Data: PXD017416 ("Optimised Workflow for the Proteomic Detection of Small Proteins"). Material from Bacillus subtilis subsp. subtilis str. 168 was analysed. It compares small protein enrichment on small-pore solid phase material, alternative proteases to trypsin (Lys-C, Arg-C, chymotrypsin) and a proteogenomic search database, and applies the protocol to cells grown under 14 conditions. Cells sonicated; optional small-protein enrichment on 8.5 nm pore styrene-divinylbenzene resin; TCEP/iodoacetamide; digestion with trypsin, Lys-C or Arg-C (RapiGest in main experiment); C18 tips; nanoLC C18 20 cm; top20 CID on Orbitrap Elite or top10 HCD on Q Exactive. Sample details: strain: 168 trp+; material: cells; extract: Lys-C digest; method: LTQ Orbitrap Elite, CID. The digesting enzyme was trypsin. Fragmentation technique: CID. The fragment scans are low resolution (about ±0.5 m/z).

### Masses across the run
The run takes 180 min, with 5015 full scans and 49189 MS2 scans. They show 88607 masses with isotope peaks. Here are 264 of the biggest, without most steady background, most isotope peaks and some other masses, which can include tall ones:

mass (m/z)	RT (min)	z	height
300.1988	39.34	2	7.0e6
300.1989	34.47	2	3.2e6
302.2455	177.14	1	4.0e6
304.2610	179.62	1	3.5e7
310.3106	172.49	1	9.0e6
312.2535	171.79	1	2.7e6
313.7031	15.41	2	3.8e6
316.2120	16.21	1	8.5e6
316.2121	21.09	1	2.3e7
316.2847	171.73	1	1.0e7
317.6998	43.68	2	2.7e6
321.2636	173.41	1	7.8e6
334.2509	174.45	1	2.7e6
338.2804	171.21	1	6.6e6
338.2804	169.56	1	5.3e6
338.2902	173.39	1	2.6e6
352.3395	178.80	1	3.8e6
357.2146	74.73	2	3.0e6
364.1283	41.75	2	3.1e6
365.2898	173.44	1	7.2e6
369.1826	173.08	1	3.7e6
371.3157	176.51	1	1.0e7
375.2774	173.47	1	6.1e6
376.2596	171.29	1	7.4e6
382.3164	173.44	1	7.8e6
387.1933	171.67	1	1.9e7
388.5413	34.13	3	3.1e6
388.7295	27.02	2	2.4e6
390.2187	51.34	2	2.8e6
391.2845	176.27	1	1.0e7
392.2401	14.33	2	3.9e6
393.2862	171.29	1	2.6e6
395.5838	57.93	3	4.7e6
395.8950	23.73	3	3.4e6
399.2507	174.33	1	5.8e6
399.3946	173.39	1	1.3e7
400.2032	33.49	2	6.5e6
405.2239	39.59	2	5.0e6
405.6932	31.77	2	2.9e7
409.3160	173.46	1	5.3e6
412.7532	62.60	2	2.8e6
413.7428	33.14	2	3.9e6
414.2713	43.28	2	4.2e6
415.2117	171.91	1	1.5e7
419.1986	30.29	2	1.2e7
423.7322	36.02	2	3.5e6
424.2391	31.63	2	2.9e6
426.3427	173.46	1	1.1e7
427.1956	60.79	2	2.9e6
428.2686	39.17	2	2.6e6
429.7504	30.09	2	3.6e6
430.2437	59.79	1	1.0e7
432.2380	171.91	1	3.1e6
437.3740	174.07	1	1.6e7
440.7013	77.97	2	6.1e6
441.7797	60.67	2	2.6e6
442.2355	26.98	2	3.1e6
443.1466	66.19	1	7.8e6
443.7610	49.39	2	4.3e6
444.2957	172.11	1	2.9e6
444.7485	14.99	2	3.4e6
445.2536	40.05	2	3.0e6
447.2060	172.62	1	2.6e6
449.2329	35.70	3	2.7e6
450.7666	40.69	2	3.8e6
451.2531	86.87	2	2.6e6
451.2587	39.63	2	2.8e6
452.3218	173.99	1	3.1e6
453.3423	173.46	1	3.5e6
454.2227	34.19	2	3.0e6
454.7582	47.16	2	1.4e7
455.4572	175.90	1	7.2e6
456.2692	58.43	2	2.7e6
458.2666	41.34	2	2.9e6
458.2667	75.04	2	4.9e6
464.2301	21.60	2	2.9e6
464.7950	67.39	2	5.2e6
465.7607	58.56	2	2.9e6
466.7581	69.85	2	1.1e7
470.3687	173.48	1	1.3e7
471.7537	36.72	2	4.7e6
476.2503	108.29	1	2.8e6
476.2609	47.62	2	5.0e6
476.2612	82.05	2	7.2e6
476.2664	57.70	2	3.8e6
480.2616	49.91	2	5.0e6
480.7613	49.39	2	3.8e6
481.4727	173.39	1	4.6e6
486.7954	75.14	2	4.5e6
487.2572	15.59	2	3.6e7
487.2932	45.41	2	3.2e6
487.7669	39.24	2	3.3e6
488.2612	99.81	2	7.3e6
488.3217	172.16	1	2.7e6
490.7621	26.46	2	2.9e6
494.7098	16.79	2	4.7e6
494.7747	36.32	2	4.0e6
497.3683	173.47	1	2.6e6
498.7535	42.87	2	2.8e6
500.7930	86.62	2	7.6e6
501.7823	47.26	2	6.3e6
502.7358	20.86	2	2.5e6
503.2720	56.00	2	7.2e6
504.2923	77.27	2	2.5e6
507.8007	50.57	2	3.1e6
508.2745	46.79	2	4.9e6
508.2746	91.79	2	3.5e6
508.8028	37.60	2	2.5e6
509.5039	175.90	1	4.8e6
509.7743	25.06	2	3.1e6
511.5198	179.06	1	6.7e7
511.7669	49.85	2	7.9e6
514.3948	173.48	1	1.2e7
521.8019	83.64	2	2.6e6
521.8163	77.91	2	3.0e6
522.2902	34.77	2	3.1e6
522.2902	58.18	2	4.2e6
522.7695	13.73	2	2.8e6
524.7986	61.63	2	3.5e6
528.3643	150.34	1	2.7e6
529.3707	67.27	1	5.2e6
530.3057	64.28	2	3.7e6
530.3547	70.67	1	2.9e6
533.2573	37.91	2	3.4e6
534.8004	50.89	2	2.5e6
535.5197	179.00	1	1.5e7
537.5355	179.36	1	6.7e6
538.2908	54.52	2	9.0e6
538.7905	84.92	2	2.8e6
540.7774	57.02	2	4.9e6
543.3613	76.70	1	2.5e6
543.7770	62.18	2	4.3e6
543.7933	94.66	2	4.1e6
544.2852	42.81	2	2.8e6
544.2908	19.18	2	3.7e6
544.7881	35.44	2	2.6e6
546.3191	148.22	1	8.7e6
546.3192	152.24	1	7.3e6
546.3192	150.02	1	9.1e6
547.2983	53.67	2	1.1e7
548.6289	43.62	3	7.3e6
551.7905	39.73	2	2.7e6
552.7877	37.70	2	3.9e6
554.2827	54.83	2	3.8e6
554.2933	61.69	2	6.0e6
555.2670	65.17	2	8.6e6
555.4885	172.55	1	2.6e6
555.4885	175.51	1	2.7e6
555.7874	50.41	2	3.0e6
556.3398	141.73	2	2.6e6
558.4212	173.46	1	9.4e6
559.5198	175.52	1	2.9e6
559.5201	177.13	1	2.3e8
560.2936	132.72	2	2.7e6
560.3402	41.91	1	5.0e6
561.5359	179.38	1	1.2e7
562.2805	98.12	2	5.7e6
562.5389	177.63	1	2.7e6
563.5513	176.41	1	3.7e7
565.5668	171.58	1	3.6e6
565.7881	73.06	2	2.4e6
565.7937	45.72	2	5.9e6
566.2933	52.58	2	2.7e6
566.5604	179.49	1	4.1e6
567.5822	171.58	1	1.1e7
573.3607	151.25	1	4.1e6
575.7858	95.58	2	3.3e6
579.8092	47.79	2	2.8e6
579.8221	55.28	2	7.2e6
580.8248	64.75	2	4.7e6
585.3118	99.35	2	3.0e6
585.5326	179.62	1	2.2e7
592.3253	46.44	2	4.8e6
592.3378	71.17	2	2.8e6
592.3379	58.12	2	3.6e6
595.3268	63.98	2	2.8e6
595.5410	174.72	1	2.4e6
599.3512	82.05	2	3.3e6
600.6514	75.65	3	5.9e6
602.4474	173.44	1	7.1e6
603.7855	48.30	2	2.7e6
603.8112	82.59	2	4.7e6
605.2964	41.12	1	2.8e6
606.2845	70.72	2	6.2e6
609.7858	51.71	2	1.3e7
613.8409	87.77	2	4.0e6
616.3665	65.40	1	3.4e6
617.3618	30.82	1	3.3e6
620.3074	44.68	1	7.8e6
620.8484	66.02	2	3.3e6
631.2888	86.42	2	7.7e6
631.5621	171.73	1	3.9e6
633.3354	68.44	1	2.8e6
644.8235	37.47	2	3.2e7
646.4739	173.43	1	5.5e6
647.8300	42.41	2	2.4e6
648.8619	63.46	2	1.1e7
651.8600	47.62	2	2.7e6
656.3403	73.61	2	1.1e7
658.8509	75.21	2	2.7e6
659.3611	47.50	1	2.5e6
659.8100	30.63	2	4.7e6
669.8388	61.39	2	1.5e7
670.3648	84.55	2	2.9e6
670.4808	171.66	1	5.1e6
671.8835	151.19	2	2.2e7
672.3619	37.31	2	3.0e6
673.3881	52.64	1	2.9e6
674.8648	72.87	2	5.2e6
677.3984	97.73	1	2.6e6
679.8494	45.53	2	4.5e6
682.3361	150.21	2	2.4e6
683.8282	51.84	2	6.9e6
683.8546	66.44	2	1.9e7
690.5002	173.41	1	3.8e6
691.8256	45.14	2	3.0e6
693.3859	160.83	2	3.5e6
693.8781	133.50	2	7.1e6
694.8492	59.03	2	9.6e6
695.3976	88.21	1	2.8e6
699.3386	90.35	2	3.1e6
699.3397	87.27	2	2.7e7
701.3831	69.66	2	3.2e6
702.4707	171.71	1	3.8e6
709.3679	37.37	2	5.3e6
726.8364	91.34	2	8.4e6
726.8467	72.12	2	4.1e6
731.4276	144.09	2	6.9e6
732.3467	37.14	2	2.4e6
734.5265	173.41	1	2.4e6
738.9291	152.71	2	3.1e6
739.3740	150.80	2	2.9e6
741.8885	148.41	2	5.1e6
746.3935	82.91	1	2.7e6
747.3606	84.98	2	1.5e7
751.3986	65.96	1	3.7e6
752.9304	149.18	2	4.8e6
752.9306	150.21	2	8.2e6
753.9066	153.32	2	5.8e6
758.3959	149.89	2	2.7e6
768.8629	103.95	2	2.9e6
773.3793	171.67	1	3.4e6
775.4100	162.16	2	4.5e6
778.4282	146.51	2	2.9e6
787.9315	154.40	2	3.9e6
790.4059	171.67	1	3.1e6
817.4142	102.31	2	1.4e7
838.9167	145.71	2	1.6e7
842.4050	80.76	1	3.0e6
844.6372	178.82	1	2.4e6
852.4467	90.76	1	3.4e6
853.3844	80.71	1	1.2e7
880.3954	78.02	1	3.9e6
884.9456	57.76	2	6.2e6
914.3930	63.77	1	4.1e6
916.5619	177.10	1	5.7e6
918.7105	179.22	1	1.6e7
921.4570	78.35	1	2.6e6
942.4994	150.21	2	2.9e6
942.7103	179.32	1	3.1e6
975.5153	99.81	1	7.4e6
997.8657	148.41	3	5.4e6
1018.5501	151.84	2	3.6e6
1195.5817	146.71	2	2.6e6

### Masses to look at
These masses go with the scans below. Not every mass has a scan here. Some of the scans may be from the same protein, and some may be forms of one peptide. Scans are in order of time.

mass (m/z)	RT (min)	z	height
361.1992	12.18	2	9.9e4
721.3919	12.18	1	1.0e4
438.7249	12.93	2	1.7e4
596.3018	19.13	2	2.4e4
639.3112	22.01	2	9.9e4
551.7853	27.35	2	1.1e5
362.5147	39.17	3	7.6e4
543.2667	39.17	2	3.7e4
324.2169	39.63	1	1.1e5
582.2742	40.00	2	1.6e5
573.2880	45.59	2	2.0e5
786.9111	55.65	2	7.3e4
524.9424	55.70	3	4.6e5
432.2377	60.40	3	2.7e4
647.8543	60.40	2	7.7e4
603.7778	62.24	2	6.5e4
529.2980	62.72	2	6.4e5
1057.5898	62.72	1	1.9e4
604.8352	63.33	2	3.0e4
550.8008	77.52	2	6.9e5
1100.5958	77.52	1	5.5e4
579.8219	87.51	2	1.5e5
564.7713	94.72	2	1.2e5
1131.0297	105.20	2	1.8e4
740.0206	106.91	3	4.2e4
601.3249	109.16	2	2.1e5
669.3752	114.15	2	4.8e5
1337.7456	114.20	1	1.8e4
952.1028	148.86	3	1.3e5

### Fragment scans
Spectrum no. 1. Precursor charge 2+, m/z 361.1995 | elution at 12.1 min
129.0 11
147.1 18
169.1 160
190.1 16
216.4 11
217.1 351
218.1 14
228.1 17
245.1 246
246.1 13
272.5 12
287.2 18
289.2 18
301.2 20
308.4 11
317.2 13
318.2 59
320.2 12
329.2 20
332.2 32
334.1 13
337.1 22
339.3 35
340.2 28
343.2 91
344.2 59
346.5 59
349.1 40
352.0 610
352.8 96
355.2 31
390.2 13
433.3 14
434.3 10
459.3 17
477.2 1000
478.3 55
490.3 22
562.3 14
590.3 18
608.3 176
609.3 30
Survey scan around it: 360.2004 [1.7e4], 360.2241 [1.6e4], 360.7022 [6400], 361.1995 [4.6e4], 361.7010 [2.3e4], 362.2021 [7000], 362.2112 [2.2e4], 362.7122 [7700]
Assignment: IMSTAAK - firm, 99%
From: Putative aldehyde dehydrogenase DhaS (dhaS, O34660)
Fragment matches: 477.2 y5; 352.0 precursor-H2O++; 217.1 a2; 245.1 b2; 608.3 y6; 478.3 y5 iso1; 332.2 b3; 609.3 y6 iso1

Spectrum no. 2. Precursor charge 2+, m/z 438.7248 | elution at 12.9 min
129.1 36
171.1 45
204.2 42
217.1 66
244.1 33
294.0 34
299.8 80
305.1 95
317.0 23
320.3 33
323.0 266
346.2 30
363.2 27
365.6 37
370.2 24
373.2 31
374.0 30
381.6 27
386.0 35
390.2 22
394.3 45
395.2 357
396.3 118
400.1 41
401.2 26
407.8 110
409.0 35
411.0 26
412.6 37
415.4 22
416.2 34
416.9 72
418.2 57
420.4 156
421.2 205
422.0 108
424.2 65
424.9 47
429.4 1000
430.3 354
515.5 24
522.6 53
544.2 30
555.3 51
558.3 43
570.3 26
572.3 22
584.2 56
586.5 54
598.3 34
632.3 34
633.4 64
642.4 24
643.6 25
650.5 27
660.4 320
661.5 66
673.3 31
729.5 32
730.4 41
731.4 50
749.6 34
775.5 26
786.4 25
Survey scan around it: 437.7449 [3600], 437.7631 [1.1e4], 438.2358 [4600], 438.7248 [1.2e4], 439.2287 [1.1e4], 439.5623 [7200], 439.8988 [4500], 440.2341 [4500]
Assignment: TDNQLTGK - firm, 99%
From: Aspartate carbamoyltransferase catalytic subunit (pyrB, P05654)
Fragment matches: 429.4 precursor-H2O++; 660.4 y6; 305.1 y3; 217.1 b2; 661.5 y6 iso1; 418.2 y4; 204.2 y2; 730.4 b7; 673.3 b6; 642.4 y6-H2O; 572.3 b5

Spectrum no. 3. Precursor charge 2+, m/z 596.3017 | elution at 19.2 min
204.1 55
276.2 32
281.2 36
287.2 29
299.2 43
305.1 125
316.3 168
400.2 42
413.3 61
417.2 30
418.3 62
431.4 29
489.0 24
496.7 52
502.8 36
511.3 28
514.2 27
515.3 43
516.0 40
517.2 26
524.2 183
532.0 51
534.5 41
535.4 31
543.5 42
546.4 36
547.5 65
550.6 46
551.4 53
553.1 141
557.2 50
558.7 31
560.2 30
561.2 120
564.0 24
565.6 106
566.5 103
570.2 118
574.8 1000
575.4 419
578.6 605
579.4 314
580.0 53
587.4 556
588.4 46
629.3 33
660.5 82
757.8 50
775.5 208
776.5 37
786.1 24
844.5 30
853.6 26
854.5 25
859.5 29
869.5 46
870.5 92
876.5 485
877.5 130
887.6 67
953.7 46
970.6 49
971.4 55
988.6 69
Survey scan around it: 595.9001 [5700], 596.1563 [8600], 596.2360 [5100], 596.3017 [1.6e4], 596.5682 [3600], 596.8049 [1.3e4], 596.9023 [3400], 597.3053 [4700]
Relative to scan 2, the neutral mass is about 315.15 Da heavier. Shared peaks include that scan's y3, y4 and y6. Moved by the same mass: scan 2's b5 to 887.6 (b8 here), b6 to 988.6 (b9 here).
Assignment: SGK[Carbamyl]TDNQLTGK - fair, 75% / [Carbamyl]-SGKTDNQLTGK - speculative, 15%
From: Aspartate carbamoyltransferase catalytic subunit (pyrB, P05654)
Fragment matches (top candidate): 587.4 precursor-H2O++; 876.5 y8; 775.5 y7; 524.2 y9++; 316.3 b3; 553.1 y10++; 877.5 y8 iso1; 305.1 y3; 870.5 b8-NH3; 660.5 y6; 988.6 b9; 887.6 b8; 418.3 y4; 970.6 b9-H2O; 869.5 b8-H2O; 299.2 b3-NH3; 400.2 b4-NH3; 776.5 y7 iso1; 546.4 y5; 629.3 b6-NH3; 287.2 y3-H2O

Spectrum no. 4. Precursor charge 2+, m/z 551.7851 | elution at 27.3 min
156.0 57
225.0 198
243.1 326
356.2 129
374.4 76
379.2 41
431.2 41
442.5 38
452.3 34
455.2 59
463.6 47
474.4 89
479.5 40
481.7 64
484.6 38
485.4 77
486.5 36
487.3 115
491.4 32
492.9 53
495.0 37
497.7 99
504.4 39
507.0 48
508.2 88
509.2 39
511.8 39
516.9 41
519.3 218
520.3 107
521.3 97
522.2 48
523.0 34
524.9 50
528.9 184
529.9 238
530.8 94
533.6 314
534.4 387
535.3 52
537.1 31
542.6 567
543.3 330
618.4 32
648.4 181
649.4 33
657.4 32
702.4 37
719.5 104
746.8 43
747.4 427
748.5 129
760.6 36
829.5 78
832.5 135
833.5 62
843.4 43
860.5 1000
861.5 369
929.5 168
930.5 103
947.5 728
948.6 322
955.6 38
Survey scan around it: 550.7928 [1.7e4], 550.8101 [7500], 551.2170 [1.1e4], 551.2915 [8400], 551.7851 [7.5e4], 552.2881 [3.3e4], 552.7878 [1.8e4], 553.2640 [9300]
Assignment: RGEAAYVISH - firm, 99%
From: Aspartate carbamoyltransferase catalytic subunit (pyrB, P05654)
Fragment matches: 860.5 b8; 947.5 b9; 542.6 precursor-H2O++; 747.4 b7; 861.5 b8 iso1; 243.1 y2; 948.6 b9 iso1; 225.0 y2-H2O; 648.4 b6; 929.5 b9-H2O; 832.5 a8; 748.5 b7 iso1; 356.2 y3; 485.4 b5; 455.2 y4; 156.0 y1; 843.4 b8-NH3; 760.6 y7; 649.4 b6 iso1; 618.4 y5

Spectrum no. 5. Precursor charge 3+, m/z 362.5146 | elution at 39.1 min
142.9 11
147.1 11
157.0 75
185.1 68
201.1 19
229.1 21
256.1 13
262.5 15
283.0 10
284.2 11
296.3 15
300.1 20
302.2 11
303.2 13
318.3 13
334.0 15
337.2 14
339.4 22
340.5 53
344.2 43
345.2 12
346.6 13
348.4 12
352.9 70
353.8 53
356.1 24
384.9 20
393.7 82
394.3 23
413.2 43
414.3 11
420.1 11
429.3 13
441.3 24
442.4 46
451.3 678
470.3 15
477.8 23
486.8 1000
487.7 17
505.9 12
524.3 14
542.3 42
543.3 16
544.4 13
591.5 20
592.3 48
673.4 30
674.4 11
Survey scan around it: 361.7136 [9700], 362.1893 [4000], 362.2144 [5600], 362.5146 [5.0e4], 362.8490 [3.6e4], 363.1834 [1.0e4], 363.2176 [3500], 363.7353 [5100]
Assignment: LADLMEEHK - firm, 99%
From: Putative aldehyde dehydrogenase DhaS (dhaS, O34660)
Fragment matches: 486.8 y8++; 451.3 y7++; 393.7 y6++; 185.1 b2; 542.3 y4; 300.1 b3; 543.3 y4 iso1

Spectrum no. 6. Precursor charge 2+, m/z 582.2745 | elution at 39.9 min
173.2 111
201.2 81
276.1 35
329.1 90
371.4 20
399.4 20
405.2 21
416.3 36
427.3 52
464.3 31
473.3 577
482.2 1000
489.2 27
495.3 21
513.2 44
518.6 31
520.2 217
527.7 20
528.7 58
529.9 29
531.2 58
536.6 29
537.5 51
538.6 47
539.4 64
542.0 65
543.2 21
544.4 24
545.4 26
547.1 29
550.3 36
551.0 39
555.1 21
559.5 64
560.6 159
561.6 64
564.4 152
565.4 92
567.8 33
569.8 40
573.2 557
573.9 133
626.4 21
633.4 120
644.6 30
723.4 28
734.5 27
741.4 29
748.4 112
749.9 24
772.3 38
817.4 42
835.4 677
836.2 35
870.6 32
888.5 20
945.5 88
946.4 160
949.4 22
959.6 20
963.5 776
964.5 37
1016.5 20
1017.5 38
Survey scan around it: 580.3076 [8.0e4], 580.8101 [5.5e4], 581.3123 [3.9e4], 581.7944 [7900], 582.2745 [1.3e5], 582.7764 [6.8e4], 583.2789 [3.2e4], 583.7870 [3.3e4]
Assignment: SIQSDLDEEK - firm, 99%
From: Uncharacterized beta-barrel protein YwiB (ywiB, O07624)
Fragment matches: 482.2 y8++; 963.5 y8; 835.4 y7; 473.3 y8-H2O++; 573.2 precursor-H2O++; 520.2 y4; 946.4 y8-NH3; 633.4 y5; 748.4 y6; 173.2 a2; 329.1 b3; 945.5 y8-H2O; 201.2 b2; 513.2 b5-H2O; 817.4 y7-H2O; 1017.5 b9; 964.5 y8 iso1; 416.3 b4; 276.1 y2; 836.2 y7 iso1; 741.4 b7-H2O; 626.4 b6-H2O; 405.2 y3; 888.5 b8; 399.4 b4-NH3

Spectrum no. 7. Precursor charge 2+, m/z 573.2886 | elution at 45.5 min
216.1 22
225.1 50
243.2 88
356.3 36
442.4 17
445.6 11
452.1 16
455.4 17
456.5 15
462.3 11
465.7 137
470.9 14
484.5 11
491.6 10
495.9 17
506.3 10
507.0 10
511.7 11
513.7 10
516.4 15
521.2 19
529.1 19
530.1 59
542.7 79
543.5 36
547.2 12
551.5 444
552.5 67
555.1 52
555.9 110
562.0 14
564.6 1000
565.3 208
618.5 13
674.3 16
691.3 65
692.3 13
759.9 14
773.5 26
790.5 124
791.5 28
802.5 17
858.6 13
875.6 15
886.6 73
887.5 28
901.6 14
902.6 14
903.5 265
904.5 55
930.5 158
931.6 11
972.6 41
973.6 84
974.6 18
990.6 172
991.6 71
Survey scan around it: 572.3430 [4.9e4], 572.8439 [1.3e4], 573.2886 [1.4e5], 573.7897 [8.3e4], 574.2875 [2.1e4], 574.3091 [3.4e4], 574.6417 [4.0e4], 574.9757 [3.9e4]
Compared with scan 4, this peptide measures about 43.01 Da heavier. The peaks in common include scan 4's y2 and y3. Shifted by that mass: scan 4's b6 to 691.3, b7 to 790.5, b8 to 903.5, b9 to 990.6.
Assignment: [Carbamyl]-RGEAAYVISH - fair, 70%
From: Aspartate carbamoyltransferase catalytic subunit (pyrB, P05654), if the peptide is right
Fragment matches: 564.6 precursor-H2O++; 903.5 b8; 990.6 b9; 790.5 b7; 243.2 y2; 973.6 b9-NH3; 886.6 b8-NH3; 991.6 b9 iso1; 691.3 b6; 904.5 b8 iso1; 225.1 y2-H2O; 972.6 b9-H2O; 356.3 y3; 887.5 b8-NH3 iso1; 791.5 b7 iso1; 773.5 b7-NH3; 974.6 b9-NH3 iso1; 692.3 b6 iso1

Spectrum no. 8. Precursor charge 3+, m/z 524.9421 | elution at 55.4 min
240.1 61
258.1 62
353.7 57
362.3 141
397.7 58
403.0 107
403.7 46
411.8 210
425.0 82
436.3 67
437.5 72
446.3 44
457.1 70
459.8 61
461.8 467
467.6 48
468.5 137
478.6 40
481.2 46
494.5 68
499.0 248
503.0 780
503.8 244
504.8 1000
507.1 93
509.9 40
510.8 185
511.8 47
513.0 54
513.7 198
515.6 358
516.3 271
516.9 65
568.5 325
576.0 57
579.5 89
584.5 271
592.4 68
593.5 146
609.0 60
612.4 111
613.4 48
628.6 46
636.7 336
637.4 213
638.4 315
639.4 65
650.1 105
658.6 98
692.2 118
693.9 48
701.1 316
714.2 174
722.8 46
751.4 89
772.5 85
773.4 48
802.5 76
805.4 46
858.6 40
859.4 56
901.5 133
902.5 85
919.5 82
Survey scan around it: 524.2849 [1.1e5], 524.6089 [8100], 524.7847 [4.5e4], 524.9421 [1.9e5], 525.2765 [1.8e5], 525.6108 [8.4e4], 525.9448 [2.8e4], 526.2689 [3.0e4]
Assignment: [Carbamyl]-EQHERVLSYIQK - fair, 70%
From: Putative aldehyde dehydrogenase DhaS (dhaS, O34660), if the peptide is right
Fragment matches: 503.0 b8-H2O++; 636.7 y10++; 568.5 y9++; 701.1 y11++; 638.4 y5; 584.5 b9-H2O++; 411.8 b6++; 714.2 b11++; 593.5 b9++; 362.3 b5++; 468.5 b7++; 650.1 b10++; 751.4 y6; 639.4 y5 iso1; 258.1 y2-NH3

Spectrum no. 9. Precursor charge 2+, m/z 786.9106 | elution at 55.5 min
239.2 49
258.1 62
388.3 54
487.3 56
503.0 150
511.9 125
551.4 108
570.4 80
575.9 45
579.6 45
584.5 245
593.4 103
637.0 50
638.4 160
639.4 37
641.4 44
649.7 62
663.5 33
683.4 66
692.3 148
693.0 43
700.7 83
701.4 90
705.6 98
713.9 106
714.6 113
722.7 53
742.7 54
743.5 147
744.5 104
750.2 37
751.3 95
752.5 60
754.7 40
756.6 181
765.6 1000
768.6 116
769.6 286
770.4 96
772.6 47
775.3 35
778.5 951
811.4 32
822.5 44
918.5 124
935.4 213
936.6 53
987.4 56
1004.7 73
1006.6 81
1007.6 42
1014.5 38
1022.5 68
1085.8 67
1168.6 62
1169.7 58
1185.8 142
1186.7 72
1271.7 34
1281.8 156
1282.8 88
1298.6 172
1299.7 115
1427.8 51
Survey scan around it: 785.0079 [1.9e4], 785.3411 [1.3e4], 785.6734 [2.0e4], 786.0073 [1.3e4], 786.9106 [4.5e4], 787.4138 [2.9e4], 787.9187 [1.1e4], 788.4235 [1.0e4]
Assignment: [Carbamyl]-EQHERVLSYIQK - good, 85%
From: Putative aldehyde dehydrogenase DhaS (dhaS, O34660)
Fragment matches: 935.4 b7; 1298.6 b10; 638.4 y5; 511.9 b8++; 918.5 b7-NH3; 1299.7 b10 iso1; 551.4 y4; 713.9 b11++; 593.4 b9++; 751.3 y6; 1006.6 y8; 1022.5 b8; 1168.6 b9-NH3; 258.1 y2-NH3; 388.3 y3; 936.6 b7 iso1; 637.0 y10++; 822.5 b6; 1007.6 y8 iso1; 639.4 y5 iso1

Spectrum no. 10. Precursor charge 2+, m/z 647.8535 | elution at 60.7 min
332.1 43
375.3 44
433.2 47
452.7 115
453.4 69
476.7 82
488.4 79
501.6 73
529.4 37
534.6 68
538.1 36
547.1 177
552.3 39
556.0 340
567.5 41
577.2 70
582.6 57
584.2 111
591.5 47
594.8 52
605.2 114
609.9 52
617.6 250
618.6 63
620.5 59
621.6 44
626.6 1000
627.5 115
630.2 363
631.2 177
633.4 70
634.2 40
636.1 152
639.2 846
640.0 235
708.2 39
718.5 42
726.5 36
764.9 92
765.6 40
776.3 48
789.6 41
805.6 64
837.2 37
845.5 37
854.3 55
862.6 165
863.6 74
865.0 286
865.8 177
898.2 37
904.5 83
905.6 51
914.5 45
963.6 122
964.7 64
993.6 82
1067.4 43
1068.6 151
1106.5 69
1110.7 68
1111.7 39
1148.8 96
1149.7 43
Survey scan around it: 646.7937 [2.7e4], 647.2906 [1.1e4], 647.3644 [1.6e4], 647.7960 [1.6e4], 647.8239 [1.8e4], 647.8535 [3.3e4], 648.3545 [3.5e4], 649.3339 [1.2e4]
Assignment: IAFTGSTEIGK[Carbamyl]K - good, 85%
From: Putative aldehyde dehydrogenase DhaS (dhaS, O34660)
Fragment matches: 639.2 precursor-H2O++; 556.0 y10++; 617.6 y5; 547.1 y10-H2O++; 862.6 y8; 963.6 y9; 1148.8 b11; 488.4 y4; 863.6 y8 iso1; 1110.7 y10; 805.6 y7; 964.7 y9 iso1; 618.6 y5 iso1; 591.5 y11++; 433.2 b4; 375.3 y3; 1149.7 b11 iso1; 718.5 y6; 1111.7 y10 iso1; 845.5 y8-NH3

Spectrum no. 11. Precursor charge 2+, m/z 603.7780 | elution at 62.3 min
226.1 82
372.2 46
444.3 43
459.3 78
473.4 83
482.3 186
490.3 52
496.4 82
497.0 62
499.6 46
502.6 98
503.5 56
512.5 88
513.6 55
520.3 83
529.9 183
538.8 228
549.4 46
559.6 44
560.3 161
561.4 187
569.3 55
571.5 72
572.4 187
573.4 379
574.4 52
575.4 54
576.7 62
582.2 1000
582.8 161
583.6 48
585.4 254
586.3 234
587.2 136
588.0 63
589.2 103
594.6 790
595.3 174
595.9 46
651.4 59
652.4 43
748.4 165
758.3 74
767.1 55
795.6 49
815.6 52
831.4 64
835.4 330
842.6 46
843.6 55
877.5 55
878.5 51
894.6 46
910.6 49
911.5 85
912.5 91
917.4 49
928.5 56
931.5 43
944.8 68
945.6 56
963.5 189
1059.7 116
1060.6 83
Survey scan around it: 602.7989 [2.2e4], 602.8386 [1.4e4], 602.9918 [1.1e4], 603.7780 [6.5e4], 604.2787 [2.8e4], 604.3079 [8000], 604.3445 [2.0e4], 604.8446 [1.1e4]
Against scan 6, the neutral mass is about 43.01 Da heavier. Recurring here: scan 6's y4, y6, y7, y8 and y8++. Shifted by that mass: that scan's b3 to 372.2, b4 to 459.3, b8 to 931.5.
Assignment: [Carbamyl]-SIQSDLDEEK - fair, 80%
From: Uncharacterized beta-barrel protein YwiB (ywiB, O07624), if the peptide is right
Fragment matches: 594.6 precursor-H2O++; 835.4 y7; 538.8 y9++; 963.5 y8; 482.3 y8++; 529.9 y9-H2O++; 748.4 y6; 520.3 y4; 473.4 y8-H2O++; 226.1 b2-H2O; 459.3 b4; 372.2 b3; 931.5 b8

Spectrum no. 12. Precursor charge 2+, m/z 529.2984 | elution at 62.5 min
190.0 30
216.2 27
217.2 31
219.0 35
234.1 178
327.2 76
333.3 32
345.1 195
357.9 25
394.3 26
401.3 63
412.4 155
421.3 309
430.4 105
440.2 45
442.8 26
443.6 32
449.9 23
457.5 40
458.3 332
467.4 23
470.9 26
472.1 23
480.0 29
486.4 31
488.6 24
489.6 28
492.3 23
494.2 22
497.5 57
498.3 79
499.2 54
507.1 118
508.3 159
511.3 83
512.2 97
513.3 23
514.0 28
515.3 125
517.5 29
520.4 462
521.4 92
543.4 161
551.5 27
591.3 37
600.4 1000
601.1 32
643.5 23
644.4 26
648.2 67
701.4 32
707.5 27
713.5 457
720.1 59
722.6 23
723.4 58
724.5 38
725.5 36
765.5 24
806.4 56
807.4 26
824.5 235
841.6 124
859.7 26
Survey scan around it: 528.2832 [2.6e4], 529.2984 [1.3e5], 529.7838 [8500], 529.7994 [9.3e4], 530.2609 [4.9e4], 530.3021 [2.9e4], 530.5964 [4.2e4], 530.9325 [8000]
Assignment: DTQIGPLVSK - firm, 99%
From: Putative aldehyde dehydrogenase DhaS (dhaS, O34660)
Fragment matches: 600.4 y6; 520.4 precursor-H2O++; 713.5 y7; 458.3 b4; 421.3 y8++; 824.5 b8 or y8-NH3; 345.1 b3; 234.1 y2; 543.4 y5; 412.4 y8-H2O++; 515.3 b5; 841.6 y8; 430.4 a4; 498.3 b5-NH3; 327.2 b3-H2O; 806.4 b8-H2O; 440.2 b4-H2O; 333.3 y3; 216.2 y2-H2O

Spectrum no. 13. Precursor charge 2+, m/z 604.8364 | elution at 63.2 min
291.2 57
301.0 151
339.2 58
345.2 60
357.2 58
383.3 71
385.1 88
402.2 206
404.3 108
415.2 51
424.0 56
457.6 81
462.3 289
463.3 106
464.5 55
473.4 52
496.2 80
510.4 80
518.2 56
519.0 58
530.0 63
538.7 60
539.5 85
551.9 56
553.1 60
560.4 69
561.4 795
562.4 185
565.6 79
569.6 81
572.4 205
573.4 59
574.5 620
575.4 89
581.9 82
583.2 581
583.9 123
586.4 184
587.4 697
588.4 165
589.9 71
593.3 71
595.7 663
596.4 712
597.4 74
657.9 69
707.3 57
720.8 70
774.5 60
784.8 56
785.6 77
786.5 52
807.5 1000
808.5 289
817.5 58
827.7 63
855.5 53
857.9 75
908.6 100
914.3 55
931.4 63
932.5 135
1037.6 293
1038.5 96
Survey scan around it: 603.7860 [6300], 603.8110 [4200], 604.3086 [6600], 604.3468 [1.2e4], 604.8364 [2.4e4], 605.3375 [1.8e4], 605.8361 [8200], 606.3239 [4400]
Assignment: [Carbamyl]-QETPITLHVK - fair, 75%
From: Uncharacterized beta-barrel protein YwiB (ywiB, O07624), if the peptide is right
Fragment matches: 807.5 y7; 595.7 precursor-H2O++; 1037.6 y9; 402.2 b3; 301.0 b2; 404.3 y7++; 908.6 y8; 1038.5 y9 iso1; 385.1 b3-NH3; 496.2 y4; 510.4 y9-H2O++; 383.3 y3

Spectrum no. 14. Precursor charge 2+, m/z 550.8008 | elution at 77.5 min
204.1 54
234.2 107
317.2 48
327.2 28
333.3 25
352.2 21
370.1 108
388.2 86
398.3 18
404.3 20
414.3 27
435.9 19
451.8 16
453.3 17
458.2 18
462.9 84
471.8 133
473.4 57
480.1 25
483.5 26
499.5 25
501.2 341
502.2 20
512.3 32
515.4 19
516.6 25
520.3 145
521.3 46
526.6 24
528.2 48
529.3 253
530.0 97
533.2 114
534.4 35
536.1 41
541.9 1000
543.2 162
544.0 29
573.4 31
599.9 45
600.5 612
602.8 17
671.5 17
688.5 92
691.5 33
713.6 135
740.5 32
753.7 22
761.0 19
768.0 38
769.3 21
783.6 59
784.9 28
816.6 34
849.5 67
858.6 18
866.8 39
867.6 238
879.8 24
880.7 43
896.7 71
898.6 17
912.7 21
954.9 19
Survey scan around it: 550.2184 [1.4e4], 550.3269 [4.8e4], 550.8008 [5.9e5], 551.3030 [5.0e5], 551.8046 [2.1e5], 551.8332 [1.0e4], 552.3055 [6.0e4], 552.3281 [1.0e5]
Compared with scan 12, the neutral mass is about 43.00 Da heavier. Recurring here: scan 12's y2, y3, y6 and y7. Shifted by that mass: that scan's b3 to 388.2, b4 to 501.2.
Assignment: [Carbamyl]-DTQIGPLVSK - good, 85%
From: Putative aldehyde dehydrogenase DhaS (dhaS, O34660)
Fragment matches: 541.9 precursor-H2O++; 600.5 y6; 501.2 b4; 867.6 b8; 713.6 y7; 471.8 y9++; 370.1 b3-H2O; 234.2 y2; 388.2 b3; 462.9 y9-H2O++; 849.5 b8-H2O; 473.4 a4; 740.5 a7; 333.3 y3; 502.2 b4 iso1

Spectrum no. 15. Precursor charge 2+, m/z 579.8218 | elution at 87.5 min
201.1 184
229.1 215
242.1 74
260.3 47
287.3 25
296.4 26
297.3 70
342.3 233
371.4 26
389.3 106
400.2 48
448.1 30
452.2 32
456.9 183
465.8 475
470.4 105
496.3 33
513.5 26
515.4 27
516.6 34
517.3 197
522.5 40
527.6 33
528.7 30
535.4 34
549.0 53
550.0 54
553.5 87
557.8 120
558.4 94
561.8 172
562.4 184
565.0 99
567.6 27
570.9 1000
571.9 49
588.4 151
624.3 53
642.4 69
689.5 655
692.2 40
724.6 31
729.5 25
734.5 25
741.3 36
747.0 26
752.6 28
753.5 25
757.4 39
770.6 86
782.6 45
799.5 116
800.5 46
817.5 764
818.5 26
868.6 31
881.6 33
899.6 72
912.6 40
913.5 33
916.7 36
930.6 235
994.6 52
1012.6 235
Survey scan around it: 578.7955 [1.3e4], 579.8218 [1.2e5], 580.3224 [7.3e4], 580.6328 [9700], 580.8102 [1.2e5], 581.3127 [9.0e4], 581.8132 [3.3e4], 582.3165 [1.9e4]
Assignment: DLLQTAQELK - firm, 99%
From: Aspartate carbamoyltransferase catalytic subunit (pyrB, P05654)
Fragment matches: 570.9 precursor-H2O++; 817.5 y7; 689.5 y6; 465.8 y8++; 930.6 y8; 1012.6 b9; 342.3 b3; 517.3 y4; 201.1 a2; 456.9 y8-H2O++; 588.4 y5; 799.5 y7-H2O; 389.3 y3; 470.4 b4; 553.5 b5-H2O; 770.6 b7; 899.6 b8; 642.4 b6; 994.6 b9-H2O; 260.3 y2; 912.6 y8-H2O; 522.5 y9++; 881.6 b8-H2O; 452.2 b4-H2O; 818.5 y7 iso1; 371.4 y3-H2O

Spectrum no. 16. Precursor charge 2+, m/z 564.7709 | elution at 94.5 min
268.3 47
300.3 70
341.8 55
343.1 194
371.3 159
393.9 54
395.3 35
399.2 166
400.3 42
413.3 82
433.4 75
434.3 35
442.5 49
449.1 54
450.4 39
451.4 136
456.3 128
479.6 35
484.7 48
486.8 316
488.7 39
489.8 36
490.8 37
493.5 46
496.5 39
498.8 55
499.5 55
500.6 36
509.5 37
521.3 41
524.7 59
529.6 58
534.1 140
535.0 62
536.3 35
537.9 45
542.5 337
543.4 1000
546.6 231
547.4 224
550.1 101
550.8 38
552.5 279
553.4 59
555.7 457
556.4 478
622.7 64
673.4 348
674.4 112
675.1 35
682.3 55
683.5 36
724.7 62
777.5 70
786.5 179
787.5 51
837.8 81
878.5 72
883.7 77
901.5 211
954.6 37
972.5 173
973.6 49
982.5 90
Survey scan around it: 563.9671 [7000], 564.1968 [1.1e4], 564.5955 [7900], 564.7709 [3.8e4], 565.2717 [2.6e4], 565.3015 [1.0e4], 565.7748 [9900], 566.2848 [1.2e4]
Against scan 5, the neutral mass is about 43.01 Da heavier. The peaks in common include that scan's y4, y7++ and y8++. Moved by the same mass: that scan's b3 to 343.1.
Assignment: [Carbamyl]-LADLMEEHK - good, 90%
From: Putative aldehyde dehydrogenase DhaS (dhaS, O34660)
Fragment matches: 555.7 precursor-H2O++; 673.4 y5; 542.5 y4; 486.8 y8++; 901.5 y7; 343.1 b3; 786.5 y6; 972.5 y8; 451.4 y7++; 456.3 b4; 674.4 y5 iso1; 982.5 b8; 413.3 y3; 787.5 y6 iso1; 973.6 y8 iso1; 395.3 y3-H2O

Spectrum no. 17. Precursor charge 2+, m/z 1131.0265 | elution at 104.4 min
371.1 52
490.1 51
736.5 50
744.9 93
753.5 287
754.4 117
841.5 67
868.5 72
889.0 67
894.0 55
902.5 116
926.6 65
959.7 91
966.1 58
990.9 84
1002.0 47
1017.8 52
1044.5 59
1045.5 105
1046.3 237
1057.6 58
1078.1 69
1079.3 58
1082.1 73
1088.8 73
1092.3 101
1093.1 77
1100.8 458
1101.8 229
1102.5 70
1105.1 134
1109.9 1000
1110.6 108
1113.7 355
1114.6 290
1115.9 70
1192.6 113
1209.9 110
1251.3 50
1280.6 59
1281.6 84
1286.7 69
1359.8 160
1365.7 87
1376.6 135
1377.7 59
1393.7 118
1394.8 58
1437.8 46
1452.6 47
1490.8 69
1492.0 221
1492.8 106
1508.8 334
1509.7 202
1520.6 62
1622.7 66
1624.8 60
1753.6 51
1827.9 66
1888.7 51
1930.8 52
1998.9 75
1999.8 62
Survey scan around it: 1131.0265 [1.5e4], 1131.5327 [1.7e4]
Assignment: [Carbamyl]-QSGLGREMGSYALDNYTEVK - good, 85%
From: Putative aldehyde dehydrogenase DhaS (dhaS, O34660)
Fragment matches: 1508.8 b14; 753.5 y6; 1509.7 b14 iso1; 1359.8 y12; 1376.6 b13-NH3; 1393.7 b13; 902.5 b8; 1192.6 b11-NH3; 1209.9 b11; 1045.5 y19++; 959.7 b9; 1365.7 a13; 1998.9 b18-NH3; 868.5 y7; 1622.7 b15; 1999.8 b18-NH3 iso1; 1280.6 b12; 1377.7 b13-NH3 iso1; 1394.8 b13 iso1; 736.5 y6-NH3

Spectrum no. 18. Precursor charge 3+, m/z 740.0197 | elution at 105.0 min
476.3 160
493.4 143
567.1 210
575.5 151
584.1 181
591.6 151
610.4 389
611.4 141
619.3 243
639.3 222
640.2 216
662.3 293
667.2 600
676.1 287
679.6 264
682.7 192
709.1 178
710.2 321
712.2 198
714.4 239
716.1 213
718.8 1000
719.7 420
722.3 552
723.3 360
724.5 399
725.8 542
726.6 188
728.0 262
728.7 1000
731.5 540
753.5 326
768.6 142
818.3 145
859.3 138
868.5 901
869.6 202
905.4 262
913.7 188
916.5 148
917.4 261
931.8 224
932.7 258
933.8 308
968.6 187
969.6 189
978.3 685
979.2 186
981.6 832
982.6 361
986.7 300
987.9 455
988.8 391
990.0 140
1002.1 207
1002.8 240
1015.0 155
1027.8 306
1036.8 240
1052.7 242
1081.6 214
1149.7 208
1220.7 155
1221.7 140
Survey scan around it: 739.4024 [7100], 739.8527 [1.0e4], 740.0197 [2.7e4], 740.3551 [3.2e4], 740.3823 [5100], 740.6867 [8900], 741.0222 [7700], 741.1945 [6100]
Relative to scan 17, this peptide measures about 43.00 Da lighter. The peaks in common include that scan's y6 and y7. Shifted by that mass: that scan's b8 to 859.3, b9 to 916.5.
Assignment: QSGLGREMGSYALDNYTEVK - firm, 99%
From: Putative aldehyde dehydrogenase DhaS (dhaS, O34660)
Fragment matches: 868.5 y7; 981.6 y8; 982.6 y8 iso1; 753.5 y6; 1027.8 b19-H2O++; 676.1 b13++; 619.3 b12++; 1052.7 y9; 1036.8 b19++ or y19-H2O++; 639.3 y5; 1002.1 y18++; 869.6 y7 iso1; 584.1 b11++; 476.3 y4; 916.5 b9; 859.3 b8

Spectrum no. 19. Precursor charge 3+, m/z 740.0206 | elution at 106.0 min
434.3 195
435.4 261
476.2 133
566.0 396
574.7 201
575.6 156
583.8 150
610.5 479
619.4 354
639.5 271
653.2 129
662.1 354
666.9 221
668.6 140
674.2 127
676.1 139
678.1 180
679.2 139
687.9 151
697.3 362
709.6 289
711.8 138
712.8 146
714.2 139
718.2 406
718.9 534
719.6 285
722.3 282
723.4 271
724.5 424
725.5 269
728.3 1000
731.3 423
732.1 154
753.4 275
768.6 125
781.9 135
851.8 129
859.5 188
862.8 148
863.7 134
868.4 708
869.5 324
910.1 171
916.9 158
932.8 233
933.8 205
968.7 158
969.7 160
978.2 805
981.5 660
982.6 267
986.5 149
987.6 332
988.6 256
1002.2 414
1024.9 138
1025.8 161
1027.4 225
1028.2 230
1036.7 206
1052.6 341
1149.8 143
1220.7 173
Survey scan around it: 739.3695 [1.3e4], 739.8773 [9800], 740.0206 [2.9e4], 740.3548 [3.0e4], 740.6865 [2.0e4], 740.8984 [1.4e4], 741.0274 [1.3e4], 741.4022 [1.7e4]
The same precursor as scan 18. Recurring here: scan 18's b13++, y4, y5, y6, y7, y8, y9 and y18++.
Assignment: QSGLGREMGSYALDNYTEVK - firm, 99%
From: Putative aldehyde dehydrogenase DhaS (dhaS, O34660)
Fragment matches: 728.3 b7; 978.2 b18-H2O++; 868.4 y7; 981.5 y8; 610.5 b12-H2O++; 724.5 b14-H2O++; 1002.2 y18++; 619.4 b12++; 1052.6 y9; 869.5 y7 iso1; 753.4 y6; 639.5 y5; 982.6 y8 iso1; 1036.7 b19++ or y19-H2O++; 859.5 b8; 916.9 y16++; 583.8 b11++; 668.6 y18+++; 676.1 b13++; 476.2 y4

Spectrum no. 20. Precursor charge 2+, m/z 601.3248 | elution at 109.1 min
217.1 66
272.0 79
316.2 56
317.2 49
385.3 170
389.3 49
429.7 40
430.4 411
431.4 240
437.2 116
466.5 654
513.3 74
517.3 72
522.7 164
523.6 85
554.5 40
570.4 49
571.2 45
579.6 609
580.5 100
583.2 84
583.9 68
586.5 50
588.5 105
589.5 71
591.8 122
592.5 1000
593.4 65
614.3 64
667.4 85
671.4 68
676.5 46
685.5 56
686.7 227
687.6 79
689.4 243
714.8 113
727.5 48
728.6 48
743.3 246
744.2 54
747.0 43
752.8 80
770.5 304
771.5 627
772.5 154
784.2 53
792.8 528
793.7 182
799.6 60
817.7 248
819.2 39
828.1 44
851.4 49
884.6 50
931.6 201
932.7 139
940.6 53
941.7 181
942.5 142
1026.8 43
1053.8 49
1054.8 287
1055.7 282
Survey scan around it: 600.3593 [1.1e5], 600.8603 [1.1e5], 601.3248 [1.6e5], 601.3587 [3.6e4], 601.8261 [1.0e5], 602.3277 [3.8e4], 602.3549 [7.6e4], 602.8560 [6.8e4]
Relative to scan 15, the neutral mass is about 43.01 Da heavier. Recurring here: scan 15's y3, y4, y5, y6, y7 and y9++. Moved by the same mass: that scan's b3 to 385.3, b4 to 513.3, b6 to 685.5, b8 to 942.5, b9 to 1055.7.
Assignment: [Carbamyl]-DLLQTAQELK - good, 85%
From: Aspartate carbamoyltransferase catalytic subunit (pyrB, P05654)
Fragment matches: 592.5 precursor-H2O++; 1055.7 b9; 817.7 y7; 689.4 y6; 385.3 b3; 522.7 y9++; 942.5 b8; 588.5 y5; 667.4 b6-H2O; 513.3 b4; 517.3 y4; 671.4 y6-H2O; 614.3 b5; 685.5 b6; 586.5 a5; 570.4 y5-H2O; 389.3 y3

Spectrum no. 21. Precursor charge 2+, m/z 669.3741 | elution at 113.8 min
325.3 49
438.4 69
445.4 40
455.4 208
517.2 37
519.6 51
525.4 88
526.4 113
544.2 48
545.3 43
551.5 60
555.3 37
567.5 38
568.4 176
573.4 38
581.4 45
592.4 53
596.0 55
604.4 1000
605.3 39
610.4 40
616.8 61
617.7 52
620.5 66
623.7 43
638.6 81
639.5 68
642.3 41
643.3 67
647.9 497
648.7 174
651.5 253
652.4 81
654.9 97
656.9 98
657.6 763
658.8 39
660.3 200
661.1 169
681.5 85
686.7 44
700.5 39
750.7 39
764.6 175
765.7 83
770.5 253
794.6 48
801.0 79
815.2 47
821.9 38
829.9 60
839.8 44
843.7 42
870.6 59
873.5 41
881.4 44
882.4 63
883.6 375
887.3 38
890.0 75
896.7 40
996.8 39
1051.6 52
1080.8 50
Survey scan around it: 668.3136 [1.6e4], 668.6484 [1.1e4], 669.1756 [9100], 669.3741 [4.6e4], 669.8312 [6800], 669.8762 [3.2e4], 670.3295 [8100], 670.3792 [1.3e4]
Assignment: [Carbamyl]-SPNILLPDANLK - good, 90%
From: Putative aldehyde dehydrogenase DhaS (dhaS, O34660)
Fragment matches: 604.4 y11++; 657.6 y6; 883.6 y8; 770.5 y7; 455.4 b4; 660.3 precursor-H2O++; 568.4 b5; 681.5 b6; 551.5 b5-NH3; 325.3 b3-NH3; 445.4 y4; 996.8 y9

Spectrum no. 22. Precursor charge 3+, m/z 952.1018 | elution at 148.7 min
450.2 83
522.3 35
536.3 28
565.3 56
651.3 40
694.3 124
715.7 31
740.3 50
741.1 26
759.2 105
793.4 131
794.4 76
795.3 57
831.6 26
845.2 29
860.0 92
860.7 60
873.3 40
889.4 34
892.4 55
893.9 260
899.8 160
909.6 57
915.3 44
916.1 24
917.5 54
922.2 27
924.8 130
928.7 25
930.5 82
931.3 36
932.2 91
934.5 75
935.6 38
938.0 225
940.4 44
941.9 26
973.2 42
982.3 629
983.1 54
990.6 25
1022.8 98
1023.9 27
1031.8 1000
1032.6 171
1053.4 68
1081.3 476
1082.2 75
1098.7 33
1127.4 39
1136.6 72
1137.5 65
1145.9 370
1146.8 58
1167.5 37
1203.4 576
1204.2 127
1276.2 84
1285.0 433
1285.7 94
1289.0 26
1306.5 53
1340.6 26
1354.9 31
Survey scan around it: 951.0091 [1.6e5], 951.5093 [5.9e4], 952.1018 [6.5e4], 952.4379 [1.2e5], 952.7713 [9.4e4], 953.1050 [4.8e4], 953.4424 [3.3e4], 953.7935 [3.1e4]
Assignment: [Carbamyl]-DQYDEVVDEMASYAESLRQGAGLHK - good, 90%
From: Putative aldehyde dehydrogenase DhaS (dhaS, O34660)
Fragment matches: 1031.8 y19++; 982.3 y18++; 1203.4 y22++; 1081.3 y20++; 1285.0 y23++; 1145.9 y21++; 899.8 y24+++; 793.4 b6; 924.8 y17++; 694.3 b5; 759.2 y14++; 1022.8 y19-H2O++ or y19-NH3++; 860.0 y16++; 450.2 b3; 565.3 b4; 892.4 b7

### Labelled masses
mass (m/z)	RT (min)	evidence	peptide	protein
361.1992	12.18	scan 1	IMSTAAK	dhaS
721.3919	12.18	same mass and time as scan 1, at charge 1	IMSTAAK	dhaS
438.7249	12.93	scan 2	TDNQLTGK	pyrB
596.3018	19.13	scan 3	SGK[Carbamyl]TDNQLTGK (site uncertain)	pyrB
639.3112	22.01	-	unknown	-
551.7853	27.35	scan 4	RGEAAYVISH	pyrB
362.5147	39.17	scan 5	LADLMEEHK	dhaS
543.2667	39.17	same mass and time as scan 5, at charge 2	LADLMEEHK	dhaS
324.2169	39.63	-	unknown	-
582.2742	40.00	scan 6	SIQSDLDEEK	ywiB
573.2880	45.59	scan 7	[Carbamyl]-RGEAAYVISH (uncertain)	pyrB, if the peptide is right
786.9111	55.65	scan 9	[Carbamyl]-EQHERVLSYIQK	dhaS
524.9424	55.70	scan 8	[Carbamyl]-EQHERVLSYIQK (uncertain)	dhaS, if the peptide is right
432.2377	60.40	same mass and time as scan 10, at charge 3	IAFTGSTEIGK[Carbamyl]K	dhaS
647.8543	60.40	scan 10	IAFTGSTEIGK[Carbamyl]K	dhaS
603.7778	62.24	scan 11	[Carbamyl]-SIQSDLDEEK (uncertain)	ywiB, if the peptide is right
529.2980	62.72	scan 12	DTQIGPLVSK	dhaS
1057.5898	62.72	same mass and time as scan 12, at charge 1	DTQIGPLVSK	dhaS
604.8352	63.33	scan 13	[Carbamyl]-QETPITLHVK (uncertain)	ywiB, if the peptide is right
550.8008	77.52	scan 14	[Carbamyl]-DTQIGPLVSK	dhaS
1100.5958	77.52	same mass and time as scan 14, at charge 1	[Carbamyl]-DTQIGPLVSK	dhaS
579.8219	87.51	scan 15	DLLQTAQELK	pyrB
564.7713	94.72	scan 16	[Carbamyl]-LADLMEEHK	dhaS
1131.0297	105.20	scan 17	[Carbamyl]-QSGLGREMGSYALDNYTEVK	dhaS
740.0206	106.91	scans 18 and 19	QSGLGREMGSYALDNYTEVK	dhaS
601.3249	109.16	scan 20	[Carbamyl]-DLLQTAQELK	pyrB
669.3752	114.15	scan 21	[Carbamyl]-SPNILLPDANLK	dhaS
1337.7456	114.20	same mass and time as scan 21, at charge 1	[Carbamyl]-SPNILLPDANLK	dhaS
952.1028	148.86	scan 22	[Carbamyl]-DQYDEVVDEMASYAESLRQGAGLHK	dhaS

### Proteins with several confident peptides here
- Scans 1, 5, 9, 10, 12, 14, 16, 17, 18, 19, 21 and 22: 8 peptides of Putative aldehyde dehydrogenase DhaS (dhaS, O34660). These scans cover residues 90-98, 240-258, 271-282, 311-357 and 468-487 of its 495 residues. Scan 8 may belong here too.
- Scans 2, 3, 4, 15 and 20: 4 peptides of Aspartate carbamoyltransferase catalytic subunit (pyrB, P05654). These scans cover residues 17-37 and 295-304 of its 304 residues. Scan 7 may belong here too.